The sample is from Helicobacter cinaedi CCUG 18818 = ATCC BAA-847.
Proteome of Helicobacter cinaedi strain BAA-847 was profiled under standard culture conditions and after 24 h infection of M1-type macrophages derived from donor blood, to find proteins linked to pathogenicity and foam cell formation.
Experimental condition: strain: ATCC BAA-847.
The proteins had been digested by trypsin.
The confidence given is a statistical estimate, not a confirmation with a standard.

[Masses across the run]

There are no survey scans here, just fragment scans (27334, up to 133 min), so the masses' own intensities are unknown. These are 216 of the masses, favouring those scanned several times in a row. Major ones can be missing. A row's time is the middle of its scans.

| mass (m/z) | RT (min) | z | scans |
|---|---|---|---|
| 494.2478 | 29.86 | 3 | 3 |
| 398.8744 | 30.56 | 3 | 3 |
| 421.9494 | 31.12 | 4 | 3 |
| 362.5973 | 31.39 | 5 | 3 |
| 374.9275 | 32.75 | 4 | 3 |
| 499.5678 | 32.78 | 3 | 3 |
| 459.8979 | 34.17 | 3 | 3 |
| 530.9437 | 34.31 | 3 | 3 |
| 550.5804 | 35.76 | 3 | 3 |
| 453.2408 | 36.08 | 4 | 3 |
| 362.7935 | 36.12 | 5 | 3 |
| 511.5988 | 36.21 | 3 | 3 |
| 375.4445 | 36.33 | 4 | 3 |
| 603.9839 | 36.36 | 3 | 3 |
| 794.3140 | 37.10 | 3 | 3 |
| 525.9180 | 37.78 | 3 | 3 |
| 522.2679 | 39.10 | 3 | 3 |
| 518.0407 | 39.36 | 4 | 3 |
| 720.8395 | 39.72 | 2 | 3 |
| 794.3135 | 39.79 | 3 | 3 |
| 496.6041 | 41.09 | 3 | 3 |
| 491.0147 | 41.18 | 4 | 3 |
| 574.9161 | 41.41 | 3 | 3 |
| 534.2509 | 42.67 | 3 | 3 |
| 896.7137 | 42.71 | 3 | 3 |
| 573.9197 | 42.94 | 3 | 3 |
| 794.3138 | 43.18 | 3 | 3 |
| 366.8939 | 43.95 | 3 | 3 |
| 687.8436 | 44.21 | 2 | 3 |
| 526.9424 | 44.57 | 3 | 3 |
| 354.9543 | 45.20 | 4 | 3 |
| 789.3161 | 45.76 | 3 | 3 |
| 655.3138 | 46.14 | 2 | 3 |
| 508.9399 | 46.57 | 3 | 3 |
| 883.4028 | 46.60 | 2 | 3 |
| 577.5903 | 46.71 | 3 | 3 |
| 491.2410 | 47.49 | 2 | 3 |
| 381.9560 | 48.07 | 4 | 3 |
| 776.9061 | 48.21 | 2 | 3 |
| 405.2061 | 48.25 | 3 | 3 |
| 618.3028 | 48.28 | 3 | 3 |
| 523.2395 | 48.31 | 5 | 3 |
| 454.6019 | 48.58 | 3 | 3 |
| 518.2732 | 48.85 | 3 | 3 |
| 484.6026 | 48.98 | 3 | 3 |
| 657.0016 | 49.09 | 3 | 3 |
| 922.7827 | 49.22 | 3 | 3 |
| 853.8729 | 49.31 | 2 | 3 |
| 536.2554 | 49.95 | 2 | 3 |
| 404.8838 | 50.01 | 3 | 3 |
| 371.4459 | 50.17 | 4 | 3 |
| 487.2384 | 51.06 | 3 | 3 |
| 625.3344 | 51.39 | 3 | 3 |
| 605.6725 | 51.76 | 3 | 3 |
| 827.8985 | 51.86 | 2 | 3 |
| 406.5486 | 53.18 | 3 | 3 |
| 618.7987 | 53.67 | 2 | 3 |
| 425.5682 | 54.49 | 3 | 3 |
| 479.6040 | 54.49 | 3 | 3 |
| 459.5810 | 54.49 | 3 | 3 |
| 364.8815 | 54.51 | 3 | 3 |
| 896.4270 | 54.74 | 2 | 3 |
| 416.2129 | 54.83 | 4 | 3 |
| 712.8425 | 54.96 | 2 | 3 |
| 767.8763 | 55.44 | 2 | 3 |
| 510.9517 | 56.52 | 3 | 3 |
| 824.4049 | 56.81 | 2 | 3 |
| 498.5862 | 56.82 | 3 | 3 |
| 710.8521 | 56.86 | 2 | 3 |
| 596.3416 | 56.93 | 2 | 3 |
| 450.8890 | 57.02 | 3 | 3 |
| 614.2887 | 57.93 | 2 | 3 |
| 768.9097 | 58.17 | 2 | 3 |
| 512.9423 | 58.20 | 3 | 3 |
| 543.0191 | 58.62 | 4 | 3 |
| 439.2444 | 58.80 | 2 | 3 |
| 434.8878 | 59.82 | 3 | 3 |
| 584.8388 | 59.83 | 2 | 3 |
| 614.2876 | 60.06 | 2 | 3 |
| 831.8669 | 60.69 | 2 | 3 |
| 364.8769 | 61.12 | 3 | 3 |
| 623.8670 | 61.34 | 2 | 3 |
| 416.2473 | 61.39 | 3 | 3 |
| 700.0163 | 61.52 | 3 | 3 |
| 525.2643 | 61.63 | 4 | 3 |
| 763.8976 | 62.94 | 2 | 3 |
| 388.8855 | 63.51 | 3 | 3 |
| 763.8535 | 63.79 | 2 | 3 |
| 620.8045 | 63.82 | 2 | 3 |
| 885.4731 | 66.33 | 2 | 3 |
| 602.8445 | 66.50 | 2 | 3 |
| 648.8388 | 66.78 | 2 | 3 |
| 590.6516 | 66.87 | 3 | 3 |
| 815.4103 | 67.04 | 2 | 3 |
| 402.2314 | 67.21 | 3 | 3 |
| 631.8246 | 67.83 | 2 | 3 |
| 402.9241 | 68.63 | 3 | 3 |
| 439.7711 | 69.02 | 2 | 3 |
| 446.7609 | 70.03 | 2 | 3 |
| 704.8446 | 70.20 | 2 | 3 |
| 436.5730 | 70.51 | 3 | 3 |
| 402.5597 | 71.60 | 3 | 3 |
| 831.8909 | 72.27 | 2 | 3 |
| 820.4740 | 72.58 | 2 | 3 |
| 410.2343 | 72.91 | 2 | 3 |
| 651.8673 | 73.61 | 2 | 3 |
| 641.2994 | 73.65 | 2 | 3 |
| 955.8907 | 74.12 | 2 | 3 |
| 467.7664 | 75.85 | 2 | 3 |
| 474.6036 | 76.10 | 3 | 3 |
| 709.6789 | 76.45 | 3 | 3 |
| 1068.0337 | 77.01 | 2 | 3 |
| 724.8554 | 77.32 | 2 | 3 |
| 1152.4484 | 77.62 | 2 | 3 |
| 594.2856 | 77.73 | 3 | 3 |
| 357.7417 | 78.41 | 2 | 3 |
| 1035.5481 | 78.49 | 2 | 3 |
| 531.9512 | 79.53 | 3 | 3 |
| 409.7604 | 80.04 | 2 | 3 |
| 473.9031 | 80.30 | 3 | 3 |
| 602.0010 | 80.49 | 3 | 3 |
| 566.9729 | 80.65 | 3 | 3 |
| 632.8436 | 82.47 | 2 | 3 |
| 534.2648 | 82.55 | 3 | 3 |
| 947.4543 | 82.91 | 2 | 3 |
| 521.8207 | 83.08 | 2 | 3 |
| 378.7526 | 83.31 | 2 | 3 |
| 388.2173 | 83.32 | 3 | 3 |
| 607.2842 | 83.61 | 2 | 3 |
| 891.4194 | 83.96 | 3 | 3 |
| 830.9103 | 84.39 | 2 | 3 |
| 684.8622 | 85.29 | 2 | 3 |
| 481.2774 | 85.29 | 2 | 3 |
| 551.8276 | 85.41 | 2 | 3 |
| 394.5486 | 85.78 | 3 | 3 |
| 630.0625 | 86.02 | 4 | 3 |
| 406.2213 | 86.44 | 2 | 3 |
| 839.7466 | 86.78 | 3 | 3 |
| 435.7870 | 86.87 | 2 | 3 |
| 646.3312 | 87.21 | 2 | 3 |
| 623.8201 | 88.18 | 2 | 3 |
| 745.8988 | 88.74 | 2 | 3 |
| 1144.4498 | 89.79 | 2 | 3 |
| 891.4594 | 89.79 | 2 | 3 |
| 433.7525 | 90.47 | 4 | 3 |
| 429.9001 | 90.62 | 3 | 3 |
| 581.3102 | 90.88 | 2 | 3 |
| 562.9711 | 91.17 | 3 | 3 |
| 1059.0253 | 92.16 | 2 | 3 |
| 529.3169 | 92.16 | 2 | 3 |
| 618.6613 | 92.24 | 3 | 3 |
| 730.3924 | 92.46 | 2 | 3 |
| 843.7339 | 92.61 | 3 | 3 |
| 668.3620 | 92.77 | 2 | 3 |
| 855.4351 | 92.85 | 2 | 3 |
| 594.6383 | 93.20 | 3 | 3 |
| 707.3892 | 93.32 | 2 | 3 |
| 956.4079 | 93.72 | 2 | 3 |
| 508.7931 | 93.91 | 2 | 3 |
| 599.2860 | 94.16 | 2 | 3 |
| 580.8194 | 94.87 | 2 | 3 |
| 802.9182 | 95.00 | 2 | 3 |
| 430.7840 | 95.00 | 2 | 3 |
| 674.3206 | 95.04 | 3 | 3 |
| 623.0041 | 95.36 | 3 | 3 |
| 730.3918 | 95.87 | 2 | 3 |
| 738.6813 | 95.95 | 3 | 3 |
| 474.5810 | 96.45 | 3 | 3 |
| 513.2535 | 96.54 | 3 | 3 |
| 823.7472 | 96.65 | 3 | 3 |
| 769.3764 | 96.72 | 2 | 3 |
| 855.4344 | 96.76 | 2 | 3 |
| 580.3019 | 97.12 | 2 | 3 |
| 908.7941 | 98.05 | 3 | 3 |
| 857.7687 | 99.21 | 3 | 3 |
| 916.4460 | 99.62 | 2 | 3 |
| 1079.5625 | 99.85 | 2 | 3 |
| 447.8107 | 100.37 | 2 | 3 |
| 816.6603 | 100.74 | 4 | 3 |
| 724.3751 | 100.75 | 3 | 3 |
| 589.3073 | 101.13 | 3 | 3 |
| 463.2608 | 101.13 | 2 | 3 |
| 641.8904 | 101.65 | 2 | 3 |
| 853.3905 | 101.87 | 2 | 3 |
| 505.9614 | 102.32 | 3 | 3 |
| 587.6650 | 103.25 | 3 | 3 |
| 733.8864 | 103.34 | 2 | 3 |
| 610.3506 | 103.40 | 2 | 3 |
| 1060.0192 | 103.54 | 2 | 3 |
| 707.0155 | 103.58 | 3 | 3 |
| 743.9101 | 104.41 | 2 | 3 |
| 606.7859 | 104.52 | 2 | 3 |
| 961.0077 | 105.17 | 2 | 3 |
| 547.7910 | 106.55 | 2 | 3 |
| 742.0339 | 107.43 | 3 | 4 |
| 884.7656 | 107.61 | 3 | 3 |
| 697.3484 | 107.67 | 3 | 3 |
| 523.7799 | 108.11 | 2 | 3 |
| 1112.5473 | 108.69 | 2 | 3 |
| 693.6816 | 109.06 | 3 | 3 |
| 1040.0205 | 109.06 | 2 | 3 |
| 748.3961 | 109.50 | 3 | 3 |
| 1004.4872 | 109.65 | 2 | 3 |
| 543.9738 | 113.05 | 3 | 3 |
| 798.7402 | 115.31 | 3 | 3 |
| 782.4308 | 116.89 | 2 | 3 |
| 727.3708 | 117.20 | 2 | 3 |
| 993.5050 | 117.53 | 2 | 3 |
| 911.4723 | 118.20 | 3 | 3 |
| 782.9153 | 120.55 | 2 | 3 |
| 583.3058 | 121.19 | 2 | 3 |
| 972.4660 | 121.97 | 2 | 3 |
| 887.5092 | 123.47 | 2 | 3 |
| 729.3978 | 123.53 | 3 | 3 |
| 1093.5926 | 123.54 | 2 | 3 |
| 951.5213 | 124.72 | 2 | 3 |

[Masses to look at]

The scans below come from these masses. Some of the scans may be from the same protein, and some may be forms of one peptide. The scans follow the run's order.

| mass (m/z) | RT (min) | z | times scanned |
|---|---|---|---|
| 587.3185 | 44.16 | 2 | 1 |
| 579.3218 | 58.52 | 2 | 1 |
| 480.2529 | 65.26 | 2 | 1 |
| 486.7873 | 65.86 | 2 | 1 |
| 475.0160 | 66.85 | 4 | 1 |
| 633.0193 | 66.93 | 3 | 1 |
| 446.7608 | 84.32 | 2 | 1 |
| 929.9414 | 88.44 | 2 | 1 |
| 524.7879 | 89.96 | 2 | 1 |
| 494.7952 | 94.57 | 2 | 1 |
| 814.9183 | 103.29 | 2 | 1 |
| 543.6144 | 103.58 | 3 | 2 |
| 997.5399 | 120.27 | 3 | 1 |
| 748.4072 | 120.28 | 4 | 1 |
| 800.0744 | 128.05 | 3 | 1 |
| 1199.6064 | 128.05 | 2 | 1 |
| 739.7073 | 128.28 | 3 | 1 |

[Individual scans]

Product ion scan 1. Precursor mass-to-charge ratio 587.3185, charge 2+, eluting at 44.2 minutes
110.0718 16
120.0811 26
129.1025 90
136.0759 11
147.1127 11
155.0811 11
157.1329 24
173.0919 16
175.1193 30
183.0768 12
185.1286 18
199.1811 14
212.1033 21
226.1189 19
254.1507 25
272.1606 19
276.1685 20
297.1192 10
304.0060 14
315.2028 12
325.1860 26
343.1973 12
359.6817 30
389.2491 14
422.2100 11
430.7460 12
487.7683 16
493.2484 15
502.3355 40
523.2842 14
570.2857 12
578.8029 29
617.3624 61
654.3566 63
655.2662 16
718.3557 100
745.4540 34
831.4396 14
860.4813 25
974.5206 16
Proposed peptide: LASALPQAM[Oxidation]QK, probability 99%
What each peak is:
ion	m/z
y1	147.1127
y3	422.2100
y4	493.2484
y6	718.3557
y6(2+)	359.6817
y7	831.4396
b2	185.1286
b3	272.1606
b4	343.1973
y1-H2O	129.1025
y6-CH4SO	654.3566
b3-H2O	254.1507
b4-H2O	325.1860
a2	157.1329
a4	315.2028
parent-NH3(2+)	578.8029

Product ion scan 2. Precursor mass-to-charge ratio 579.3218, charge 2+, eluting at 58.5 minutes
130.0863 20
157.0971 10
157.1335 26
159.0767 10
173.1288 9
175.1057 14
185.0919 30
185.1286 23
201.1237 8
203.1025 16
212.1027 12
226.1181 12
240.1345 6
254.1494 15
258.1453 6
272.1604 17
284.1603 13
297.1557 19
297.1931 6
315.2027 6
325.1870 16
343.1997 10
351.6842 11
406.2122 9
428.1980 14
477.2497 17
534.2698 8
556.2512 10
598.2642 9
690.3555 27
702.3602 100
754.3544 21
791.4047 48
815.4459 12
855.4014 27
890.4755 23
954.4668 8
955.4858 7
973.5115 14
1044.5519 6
Compared with scan 1, this peptide measures about 15.99 Da lighter. Recurring here: scan 1's b2, b3 and b4. Moved by the same mass, divided by the ion's charge: scan 1's y3 to 406.2122, y4 to 477.2497, y6 to 702.3602, y6(2+) to 351.6842, y7 to 815.4459.
Proposed peptide: LASALPQAMQK, probability 99%
What each peak is:
ion	m/z
y3	406.2122
y4	477.2497
y6	702.3602
y6(2+)	351.6842
y7	815.4459
y9	973.5115
y10	1044.5519
b2	185.1286
b3	272.1604
b4	343.1997
y1-NH3	130.0863
y2-NH3	258.1453
b3-H2O	254.1494
b4-H2O	325.1870
a2	157.1335
a4	315.2027
AS internal	159.0767
PQ internal	226.1181
PQA internal	297.1557
PQAM internal	428.1980
PQAMQ internal	556.2512

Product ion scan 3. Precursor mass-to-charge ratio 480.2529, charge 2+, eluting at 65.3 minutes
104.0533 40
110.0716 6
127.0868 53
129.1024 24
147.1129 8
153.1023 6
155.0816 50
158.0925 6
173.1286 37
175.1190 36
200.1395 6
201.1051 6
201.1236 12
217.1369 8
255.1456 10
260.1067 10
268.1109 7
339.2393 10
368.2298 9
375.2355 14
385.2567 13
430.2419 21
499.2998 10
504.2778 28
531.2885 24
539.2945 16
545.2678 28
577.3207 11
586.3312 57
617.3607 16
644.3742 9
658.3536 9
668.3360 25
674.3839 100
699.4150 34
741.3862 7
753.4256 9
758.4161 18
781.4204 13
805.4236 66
Proposed peptide: GPMGIESLR, probability 99%
What each peak is:
ion	m/z
y1	175.1190
y3	375.2355
y4	504.2778
y5	617.3607
y6	674.3839
y7	805.4236
b2	155.0816
y1-NH3	158.0925
b3-H2O	268.1109
a2	127.0868
SL-CO internal	173.1286
SL internal	201.1236
immonium M	104.0533

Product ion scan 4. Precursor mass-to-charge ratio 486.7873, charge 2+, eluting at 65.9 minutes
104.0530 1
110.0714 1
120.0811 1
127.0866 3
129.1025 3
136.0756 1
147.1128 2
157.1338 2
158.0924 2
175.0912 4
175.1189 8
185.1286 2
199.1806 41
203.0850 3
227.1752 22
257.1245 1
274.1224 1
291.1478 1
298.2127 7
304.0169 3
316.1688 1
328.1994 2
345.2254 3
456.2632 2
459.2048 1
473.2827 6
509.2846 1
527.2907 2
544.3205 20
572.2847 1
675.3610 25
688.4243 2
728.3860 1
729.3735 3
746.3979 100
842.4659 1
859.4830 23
Proposed peptide: ILAMAQGIR, probability 99%
What each peak is:
ion	m/z
y1	175.1189
y3	345.2254
y4	473.2827
y5	544.3205
y6	675.3610
y7	746.3979
y8	859.4830
b2	227.1752
b3	298.2127
y1-NH3	158.0924
y3-NH3	328.1994
y5-NH3	527.2907
y7-NH3	729.3735
a2	199.1806
LA-CO internal	157.1338
AM-CO internal	175.0912
LA internal	185.1286
AM internal	203.0850
AQG internal	257.1245
AMA internal	274.1224
LAM internal	316.1688
immonium M	104.0530

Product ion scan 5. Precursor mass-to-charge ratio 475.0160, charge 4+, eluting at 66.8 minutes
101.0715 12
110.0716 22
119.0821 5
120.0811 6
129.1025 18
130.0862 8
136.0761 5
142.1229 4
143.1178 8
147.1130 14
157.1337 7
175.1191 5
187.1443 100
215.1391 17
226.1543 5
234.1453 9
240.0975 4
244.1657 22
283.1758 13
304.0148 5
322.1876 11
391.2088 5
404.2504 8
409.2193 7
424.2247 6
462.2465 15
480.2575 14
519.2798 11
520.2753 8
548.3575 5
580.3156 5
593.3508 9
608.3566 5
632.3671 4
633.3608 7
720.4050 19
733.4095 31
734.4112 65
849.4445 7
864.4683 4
Proposed peptide: AIHSALQQALQQHNLPK, probability 99%
What each peak is:
ion	m/z
y1	147.1130
y2	244.1657
y5	608.3566
y7	864.4683
b3	322.1876
b4	409.2193
b5	480.2575
y1-H2O	129.1025
y1-NH3	130.0862
y2-H2O	226.1543
y7-NH3(2+)	424.2247
y10-NH3(2+)	580.3156
b4-H2O	391.2088
b5-H2O	462.2465
a2	157.1337
immonium Q	101.0715
immonium H	110.0716

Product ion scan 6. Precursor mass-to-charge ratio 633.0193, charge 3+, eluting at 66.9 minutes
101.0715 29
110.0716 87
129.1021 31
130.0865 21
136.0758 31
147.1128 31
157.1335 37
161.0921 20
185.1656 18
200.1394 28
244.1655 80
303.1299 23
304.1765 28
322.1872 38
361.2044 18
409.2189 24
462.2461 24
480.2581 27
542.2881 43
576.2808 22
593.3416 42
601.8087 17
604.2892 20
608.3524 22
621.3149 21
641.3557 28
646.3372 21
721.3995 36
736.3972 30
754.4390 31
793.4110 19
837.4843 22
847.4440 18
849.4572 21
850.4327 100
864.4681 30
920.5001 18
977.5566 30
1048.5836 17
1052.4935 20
Same neutral mass as scan 5, at another charge and at about the same time. The peaks in common include that scan's b3, b4, b5, y1, y2, y5 and y7.
Proposed peptide: AIHSALQQALQQHNLPK, probability 99%
What each peak is:
ion	m/z
y1	147.1128
y2	244.1655
y5	608.3524
y7	864.4681
y8	977.5566
y9	1048.5836
b3	322.1872
b4	409.2189
b5	480.2581
b6	593.3416
b7	721.3995
b7(2+)	361.2044
b8	849.4572
b9	920.5001
y1-H2O	129.1021
y1-NH3	130.0865
y7-NH3	847.4440
b3-H2O	304.1765
b5-H2O	462.2461
a2	157.1335
immonium Q	101.0715
immonium H	110.0716

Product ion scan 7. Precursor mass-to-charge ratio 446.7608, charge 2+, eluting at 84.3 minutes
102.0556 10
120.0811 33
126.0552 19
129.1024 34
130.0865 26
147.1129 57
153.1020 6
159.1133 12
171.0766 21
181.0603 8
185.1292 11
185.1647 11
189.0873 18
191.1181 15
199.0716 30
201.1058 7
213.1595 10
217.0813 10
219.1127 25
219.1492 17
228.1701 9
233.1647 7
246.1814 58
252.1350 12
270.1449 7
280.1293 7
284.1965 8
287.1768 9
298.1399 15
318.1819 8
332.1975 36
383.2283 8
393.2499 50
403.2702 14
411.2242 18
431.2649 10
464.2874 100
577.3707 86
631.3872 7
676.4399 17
Proposed peptide: ESVLAFVK, probability 99%
What each peak is:
ion	m/z
y1	147.1129
y2	246.1814
y3	393.2499
y4	464.2874
y5	577.3707
y6	676.4399
b2	217.0813
y1-H2O	129.1024
y1-NH3	130.0865
y2-H2O	228.1701
b2-H2O	199.0716
b3-H2O	298.1399
b4-H2O	411.2242
a1	102.0556
a2	189.0873
LA internal	185.1292
VL-CO internal	185.1647
AF-CO internal	191.1181
VL internal	213.1595
AF internal	219.1127
VLA internal	284.1965
AFV internal	318.1819
LAF internal	332.1975
VLAF internal	431.2649
immonium F	120.0811

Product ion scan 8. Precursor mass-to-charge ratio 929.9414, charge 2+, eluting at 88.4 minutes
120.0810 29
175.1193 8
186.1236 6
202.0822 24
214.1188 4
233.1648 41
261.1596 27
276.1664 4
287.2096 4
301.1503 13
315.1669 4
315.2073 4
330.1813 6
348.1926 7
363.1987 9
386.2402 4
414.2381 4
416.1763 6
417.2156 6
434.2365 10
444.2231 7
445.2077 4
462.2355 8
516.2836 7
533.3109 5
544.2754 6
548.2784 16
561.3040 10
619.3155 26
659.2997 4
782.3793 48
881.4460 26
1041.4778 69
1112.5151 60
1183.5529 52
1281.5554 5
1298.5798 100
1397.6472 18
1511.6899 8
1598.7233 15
Proposed peptide: FLSNVDAAC[Carbamidomethyl]VYANASTR, probability 99%
What each peak is:
ion	m/z
y1	175.1193
y2	276.1664
y3	363.1987
y4	434.2365
y5	548.2784
y6	619.3155
y7	782.3793
y8	881.4460
y9	1041.4778
y10	1112.5151
y11	1183.5529
y12	1298.5798
y13	1397.6472
y14	1511.6899
y15	1598.7233
b2	261.1596
b3	348.1926
b4	462.2355
b5	561.3040
y12-NH3	1281.5554
b3-H2O	330.1813
b4-H2O	444.2231
b4-NH3	445.2077
b5-NH3	544.2754
b6-NH3	659.2997
a2	233.1648
a5	533.3109
NV-CO internal	186.1236
SN internal	202.0822
NV internal	214.1188
SNV internal	301.1503
LSN internal	315.1669
LSNV internal	414.2381
SNVD internal	416.1763
immonium F	120.0810

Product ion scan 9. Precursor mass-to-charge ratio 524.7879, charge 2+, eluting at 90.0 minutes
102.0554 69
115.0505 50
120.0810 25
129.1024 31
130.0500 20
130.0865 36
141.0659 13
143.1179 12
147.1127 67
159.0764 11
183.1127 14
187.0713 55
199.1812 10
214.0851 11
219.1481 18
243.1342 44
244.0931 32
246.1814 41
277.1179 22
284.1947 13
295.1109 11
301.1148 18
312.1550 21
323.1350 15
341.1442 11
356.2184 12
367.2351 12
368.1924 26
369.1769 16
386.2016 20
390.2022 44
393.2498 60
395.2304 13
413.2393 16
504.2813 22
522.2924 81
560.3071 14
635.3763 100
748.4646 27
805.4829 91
Proposed peptide: GGEGLIEFVK, probability 99%
What each peak is:
ion	m/z
y1	147.1127
y2	246.1814
y3	393.2498
y4	522.2924
y5	635.3763
y6	748.4646
y7	805.4829
b2	115.0505
b3	244.0931
b4	301.1148
y1-H2O	129.1024
y1-NH3	130.0865
y4-H2O	504.2813
GE-CO internal	159.0764
GE internal	187.0713
IE internal	243.1342
EF internal	277.1179
GLI internal	284.1947
LIE internal	356.2184
IEF internal	390.2022
EGLI internal	413.2393
immonium E	102.0554
immonium F	120.0810

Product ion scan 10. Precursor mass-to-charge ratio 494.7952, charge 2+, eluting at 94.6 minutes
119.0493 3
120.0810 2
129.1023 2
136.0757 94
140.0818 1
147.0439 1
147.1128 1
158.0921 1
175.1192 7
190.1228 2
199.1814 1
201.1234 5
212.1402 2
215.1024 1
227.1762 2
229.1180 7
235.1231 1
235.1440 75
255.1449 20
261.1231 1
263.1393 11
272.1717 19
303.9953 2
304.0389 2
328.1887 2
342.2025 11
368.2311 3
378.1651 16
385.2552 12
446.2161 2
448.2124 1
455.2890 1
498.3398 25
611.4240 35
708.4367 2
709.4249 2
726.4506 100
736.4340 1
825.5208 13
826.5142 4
Proposed peptide: YVDLLIPR, probability 99%
What each peak is:
ion	m/z
y1	175.1192
y2	272.1717
y3	385.2552
y4	498.3398
y5	611.4240
y6	726.4506
y7	825.5208
b2	263.1393
b3	378.1651
y1-NH3	158.0921
y2-NH3	255.1449
y3-NH3	368.2311
y6-H2O	708.4367
y6-NH3	709.4249
a2	235.1440
LL-CO internal	199.1814
DL-CO internal	201.1234
VD internal	215.1024
LL internal	227.1762
DL internal	229.1180
VDL internal	328.1887
DLL internal	342.2025
DLLI internal	455.2890
immonium Y	136.0757

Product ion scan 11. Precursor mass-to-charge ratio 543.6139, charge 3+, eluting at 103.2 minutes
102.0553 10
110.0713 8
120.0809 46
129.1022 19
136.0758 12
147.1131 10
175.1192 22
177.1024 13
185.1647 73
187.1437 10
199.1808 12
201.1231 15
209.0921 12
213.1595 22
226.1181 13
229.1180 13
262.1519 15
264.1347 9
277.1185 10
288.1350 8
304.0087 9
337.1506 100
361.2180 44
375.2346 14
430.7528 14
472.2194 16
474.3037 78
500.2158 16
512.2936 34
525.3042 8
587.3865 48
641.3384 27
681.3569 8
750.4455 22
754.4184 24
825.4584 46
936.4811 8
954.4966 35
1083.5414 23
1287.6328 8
Proposed peptide: IVEGFEEALEHISR, probability 99%
What each peak is:
ion	m/z
y1	175.1192
y2	262.1519
y3	375.2346
y4	512.2936
y5	641.3384
y6	754.4184
y7	825.4584
y8	954.4966
y9	1083.5414
y11	1287.6328
b2	213.1595
y8-H2O	936.4811
a2	185.1647
IS internal	201.1231
VE internal	229.1180
FE internal	277.1185
immonium E	102.0553
immonium H	110.0713
immonium F	120.0809

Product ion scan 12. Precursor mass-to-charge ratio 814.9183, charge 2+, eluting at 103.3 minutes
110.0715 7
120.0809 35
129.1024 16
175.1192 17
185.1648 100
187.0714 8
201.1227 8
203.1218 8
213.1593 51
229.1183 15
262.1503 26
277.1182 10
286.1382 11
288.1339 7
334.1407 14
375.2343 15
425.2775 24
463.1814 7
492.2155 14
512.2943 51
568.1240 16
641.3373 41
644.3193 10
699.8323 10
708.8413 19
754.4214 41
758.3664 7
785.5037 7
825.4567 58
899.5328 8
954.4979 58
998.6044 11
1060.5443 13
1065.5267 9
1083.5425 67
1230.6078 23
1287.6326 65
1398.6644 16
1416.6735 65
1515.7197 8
The same neutral mass as scan 11, in a different charge state and at about the same time. Recurring here: scan 11's y3, y4, y5, y6, y7, y8, y9 and y11.
Proposed peptide: IVEGFEEALEHISR, probability 99%
What each peak is:
ion	m/z
y1	175.1192
y2	262.1503
y3	375.2343
y4	512.2943
y5	641.3373
y6	754.4214
y7	825.4567
y8	954.4979
y9	1083.5425
y10	1230.6078
y11	1287.6326
y11(2+)	644.3193
y12	1416.6735
y12(2+)	708.8413
b2	213.1593
y9-H2O	1065.5267
y12-H2O	1398.6644
y12-H2O(2+)	699.8323
a2	185.1648
EG internal	187.0714
IS internal	201.1227
VE internal	229.1183
FE internal	277.1182
VEG internal	286.1382
EGF internal	334.1407
EGFE internal	463.1814
immonium H	110.0715
immonium F	120.0809

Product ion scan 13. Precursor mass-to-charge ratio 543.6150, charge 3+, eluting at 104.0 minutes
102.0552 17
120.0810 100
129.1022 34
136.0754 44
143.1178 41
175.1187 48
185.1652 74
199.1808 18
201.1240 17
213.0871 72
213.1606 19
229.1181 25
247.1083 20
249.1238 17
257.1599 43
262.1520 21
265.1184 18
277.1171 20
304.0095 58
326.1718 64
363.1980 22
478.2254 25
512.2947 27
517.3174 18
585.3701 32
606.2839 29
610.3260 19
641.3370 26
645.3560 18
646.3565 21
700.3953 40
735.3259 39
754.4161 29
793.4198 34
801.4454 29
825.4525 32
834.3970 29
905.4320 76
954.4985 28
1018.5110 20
The same neutral mass as scan 12, in a different charge state. Recurring here: that scan's b2, y1, y2, y4, y5, y6, y7 and y8.
Proposed peptide: IVEGFEEALEHISR, probability 99%
What each peak is:
ion	m/z
y1	175.1187
y2	262.1520
y4	512.2947
y5	641.3370
y6	754.4161
y7	825.4525
y8	954.4985
b2	213.1606
a2	185.1652
immonium E	102.0552
immonium F	120.0810

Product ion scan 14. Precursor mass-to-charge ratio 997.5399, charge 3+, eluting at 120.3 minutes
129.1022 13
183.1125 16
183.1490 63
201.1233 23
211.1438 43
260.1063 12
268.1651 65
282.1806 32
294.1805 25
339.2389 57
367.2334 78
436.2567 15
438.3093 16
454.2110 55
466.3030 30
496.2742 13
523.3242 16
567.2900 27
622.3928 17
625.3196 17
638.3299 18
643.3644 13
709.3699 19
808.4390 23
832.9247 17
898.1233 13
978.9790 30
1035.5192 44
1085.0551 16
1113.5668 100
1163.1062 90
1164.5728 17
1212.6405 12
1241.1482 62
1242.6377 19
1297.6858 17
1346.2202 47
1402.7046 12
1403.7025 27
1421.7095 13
Proposed peptide: ISVPLGVVGVIYESRPNVTSDVAALC[Carbamidomethyl]FK, probability 99%
What each peak is:
ion	m/z
y2	294.1805
y3	454.2110
y4	567.2900
y5	638.3299
y6	709.3699
y7	808.4390
y13	1421.7095
y15(2+)	832.9247
y17(2+)	978.9790
y18(2+)	1035.5192
y19(2+)	1085.0551
y20(2+)	1113.5668
y21(2+)	1163.1062
y23(2+)	1241.1482
y24(2+)	1297.6858
y25(2+)	1346.2202
b2	201.1233
y1-H2O	129.1022
y13-H2O	1403.7025
b2-H2O	183.1125
b3-H2O	282.1806
PL-CO internal	183.1490
PL internal	211.1438
PLG internal	268.1651
VPLG internal	367.2334
PLGVV internal	466.3030
PLGVVG internal	523.3242

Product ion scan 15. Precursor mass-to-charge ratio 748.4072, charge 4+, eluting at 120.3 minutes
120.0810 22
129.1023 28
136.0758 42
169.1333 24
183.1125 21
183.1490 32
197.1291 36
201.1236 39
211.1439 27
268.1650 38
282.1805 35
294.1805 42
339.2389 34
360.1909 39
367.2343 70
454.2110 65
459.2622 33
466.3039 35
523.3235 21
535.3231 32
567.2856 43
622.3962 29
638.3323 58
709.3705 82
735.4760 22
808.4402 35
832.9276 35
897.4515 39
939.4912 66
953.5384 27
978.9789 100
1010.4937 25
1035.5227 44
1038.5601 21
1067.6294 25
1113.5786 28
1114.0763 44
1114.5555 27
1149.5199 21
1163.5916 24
The same neutral mass as scan 14, in a different charge state and at about the same time. Recurring here: scan 14's y3, y5, y6, y7, y15(2+), y17(2+), y18(2+) and y20(2+).
Proposed peptide: ISVPLGVVGVIYESRPNVTSDVAALC[Carbamidomethyl]FK, probability 90%
What each peak is:
ion	m/z
y2	294.1805
y3	454.2110
y5	638.3323
y6	709.3705
y7	808.4402
y9	1010.4937
y15(2+)	832.9276
y16(2+)	897.4515
y17(2+)	978.9789
y18(2+)	1035.5227
y20(2+)	1113.5786
b2	201.1236
y1-H2O	129.1023
b2-H2O	183.1125
b3-H2O	282.1805
VP-CO internal	169.1333
PL-CO internal	183.1490
VP internal	197.1291
PL internal	211.1439
PLG internal	268.1650
VPLG internal	367.2343
PLGVV internal	466.3039
PLGVVG internal	523.3235
immonium F	120.0810
immonium Y	136.0758
y20(2+) M+1	1114.0763

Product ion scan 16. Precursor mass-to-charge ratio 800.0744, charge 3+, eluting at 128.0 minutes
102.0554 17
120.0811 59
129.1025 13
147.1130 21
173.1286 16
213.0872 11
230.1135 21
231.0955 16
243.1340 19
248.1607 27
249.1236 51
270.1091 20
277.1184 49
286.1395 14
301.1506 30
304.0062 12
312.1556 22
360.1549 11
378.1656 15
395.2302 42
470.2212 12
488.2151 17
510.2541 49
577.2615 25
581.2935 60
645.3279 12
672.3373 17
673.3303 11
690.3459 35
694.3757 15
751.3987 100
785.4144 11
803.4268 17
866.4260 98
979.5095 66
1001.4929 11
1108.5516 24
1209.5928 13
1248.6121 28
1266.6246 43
Proposed peptide: FETQALLESLGTELDGLADFTK, probability 99%
What each peak is:
ion	m/z
y1	147.1130
y2	248.1607
y3	395.2302
y4	510.2541
y5	581.2935
y6	694.3757
y7	751.3987
y8	866.4260
y9	979.5095
y10	1108.5516
y11	1209.5928
y12	1266.6246
b2	277.1184
b3	378.1656
b5	577.2615
b6	690.3459
b7	803.4268
y1-H2O	129.1025
y12-H2O	1248.6121
b3-H2O	360.1549
b4-H2O	488.2151
b6-H2O	672.3373
b7-H2O	785.4144
b9-H2O	1001.4929
a2	249.1236
ET-H2O internal	213.0872
TQ internal	230.1135
ET internal	231.0955
LE internal	243.1340
LDG internal	286.1395
TQA internal	301.1506
immonium E	102.0554
immonium F	120.0811

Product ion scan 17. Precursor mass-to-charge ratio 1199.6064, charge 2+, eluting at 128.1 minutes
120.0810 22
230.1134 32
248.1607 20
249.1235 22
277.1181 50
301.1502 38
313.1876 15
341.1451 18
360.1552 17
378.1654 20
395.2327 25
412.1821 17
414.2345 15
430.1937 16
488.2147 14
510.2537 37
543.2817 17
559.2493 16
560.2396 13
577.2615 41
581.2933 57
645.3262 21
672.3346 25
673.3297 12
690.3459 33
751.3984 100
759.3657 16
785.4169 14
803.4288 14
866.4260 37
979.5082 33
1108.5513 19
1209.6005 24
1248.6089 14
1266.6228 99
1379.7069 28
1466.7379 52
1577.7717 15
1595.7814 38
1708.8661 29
Same neutral mass as scan 16, at another charge and at about the same time. The peaks in common include scan 16's y4, y5, y7, y8, y9, y10, y11 and y12.
Proposed peptide: FETQALLESLGTELDGLADFTK, probability 99%
What each peak is:
ion	m/z
y2	248.1607
y3	395.2327
y4	510.2537
y5	581.2933
y7	751.3984
y8	866.4260
y9	979.5082
y10	1108.5513
y11	1209.6005
y12	1266.6228
y13	1379.7069
y14	1466.7379
y15	1595.7814
y16	1708.8661
b2	277.1181
b3	378.1654
b5	577.2615
b6	690.3459
b7	803.4288
y12-H2O	1248.6089
y15-H2O	1577.7717
b3-H2O	360.1552
b4-H2O	488.2147
b5-H2O	559.2493
b5-NH3	560.2396
b6-H2O	672.3346
b7-H2O	785.4169
a2	249.1235
TQ internal	230.1134
TQA internal	301.1502
QAL internal	313.1876
TQAL internal	414.2345
ETQA internal	430.1937
immonium F	120.0810

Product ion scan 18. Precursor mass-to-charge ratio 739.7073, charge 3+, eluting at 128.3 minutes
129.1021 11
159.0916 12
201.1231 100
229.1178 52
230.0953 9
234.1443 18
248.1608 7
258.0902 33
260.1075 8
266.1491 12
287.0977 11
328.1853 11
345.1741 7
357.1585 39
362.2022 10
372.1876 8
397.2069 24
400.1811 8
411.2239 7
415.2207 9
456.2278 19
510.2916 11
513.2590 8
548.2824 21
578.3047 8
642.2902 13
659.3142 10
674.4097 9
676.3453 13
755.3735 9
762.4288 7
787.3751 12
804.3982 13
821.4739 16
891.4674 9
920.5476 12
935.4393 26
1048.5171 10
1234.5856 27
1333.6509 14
Proposed peptide: DIVSLPC[Carbamidomethyl]VVGEIMQQWQSK, probability 99%
What each peak is:
ion	m/z
y2	234.1443
y3	362.2022
y4	548.2824
y5	676.3453
y6	804.3982
y7	935.4393
y8	1048.5171
y10	1234.5856
y11	1333.6509
b2	229.1178
b3	328.1853
b4	415.2207
y1-H2O	129.1021
y3-NH3	345.1741
y5-NH3	659.3142
y6-NH3	787.3751
b4-H2O	397.2069
b5-H2O	510.2916
a2	201.1231
PC[Carbamidomethyl]-CO internal	230.0953
PC[Carbamidomethyl] internal	258.0902
C[Carbamidomethyl]V internal	260.1075
PC[Carbamidomethyl]V internal	357.1585
PC[Carbamidomethyl]VV internal	456.2278
PC[Carbamidomethyl]VVGE internal	642.2902
immonium W	159.0916

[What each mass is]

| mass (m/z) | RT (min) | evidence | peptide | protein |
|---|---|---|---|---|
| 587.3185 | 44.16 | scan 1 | LASALPQAM[Oxidation]QK | proA |
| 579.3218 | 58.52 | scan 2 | LASALPQAMQK | proA |
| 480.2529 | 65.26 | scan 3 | GPMGIESLR | proA |
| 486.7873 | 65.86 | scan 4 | ILAMAQGIR | proA |
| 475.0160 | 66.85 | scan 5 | AIHSALQQALQQHNLPK | proA |
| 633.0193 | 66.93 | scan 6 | AIHSALQQALQQHNLPK | proA |
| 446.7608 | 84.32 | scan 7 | ESVLAFVK | proA |
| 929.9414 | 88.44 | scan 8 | FLSNVDAAC[Carbamidomethyl]VYANASTR | proA |
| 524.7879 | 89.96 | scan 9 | GGEGLIEFVK | proA |
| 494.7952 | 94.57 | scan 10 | YVDLLIPR | proA |
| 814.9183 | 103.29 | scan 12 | IVEGFEEALEHISR | proA |
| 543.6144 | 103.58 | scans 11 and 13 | IVEGFEEALEHISR | proA |
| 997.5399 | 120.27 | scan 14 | ISVPLGVVGVIYESRPNVTSDVAALC[Carbamidomethyl]FK | proA |
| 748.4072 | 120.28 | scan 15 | ISVPLGVVGVIYESRPNVTSDVAALC[Carbamidomethyl]FK | proA |
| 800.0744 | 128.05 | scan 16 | FETQALLESLGTELDGLADFTK | proA |
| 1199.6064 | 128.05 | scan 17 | FETQALLESLGTELDGLADFTK | proA |
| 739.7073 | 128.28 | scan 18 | DIVSLPC[Carbamidomethyl]VVGEIMQQWQSK | proA |

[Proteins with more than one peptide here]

- Scans 1, 2, 3, 4, 5, 6, 7, 8, 9, 10, 11, 12, 13, 14, 15, 16, 17 and 18: 12 peptides of Gamma-glutamyl phosphate reductase (proA, A0AAI8QHW0). These scans cover residues 54-64, 73-100, 108-135, 154-170, 182-189, 193-210, 286-307, 318-331, 351-367 and 391-399 of its 413 residues.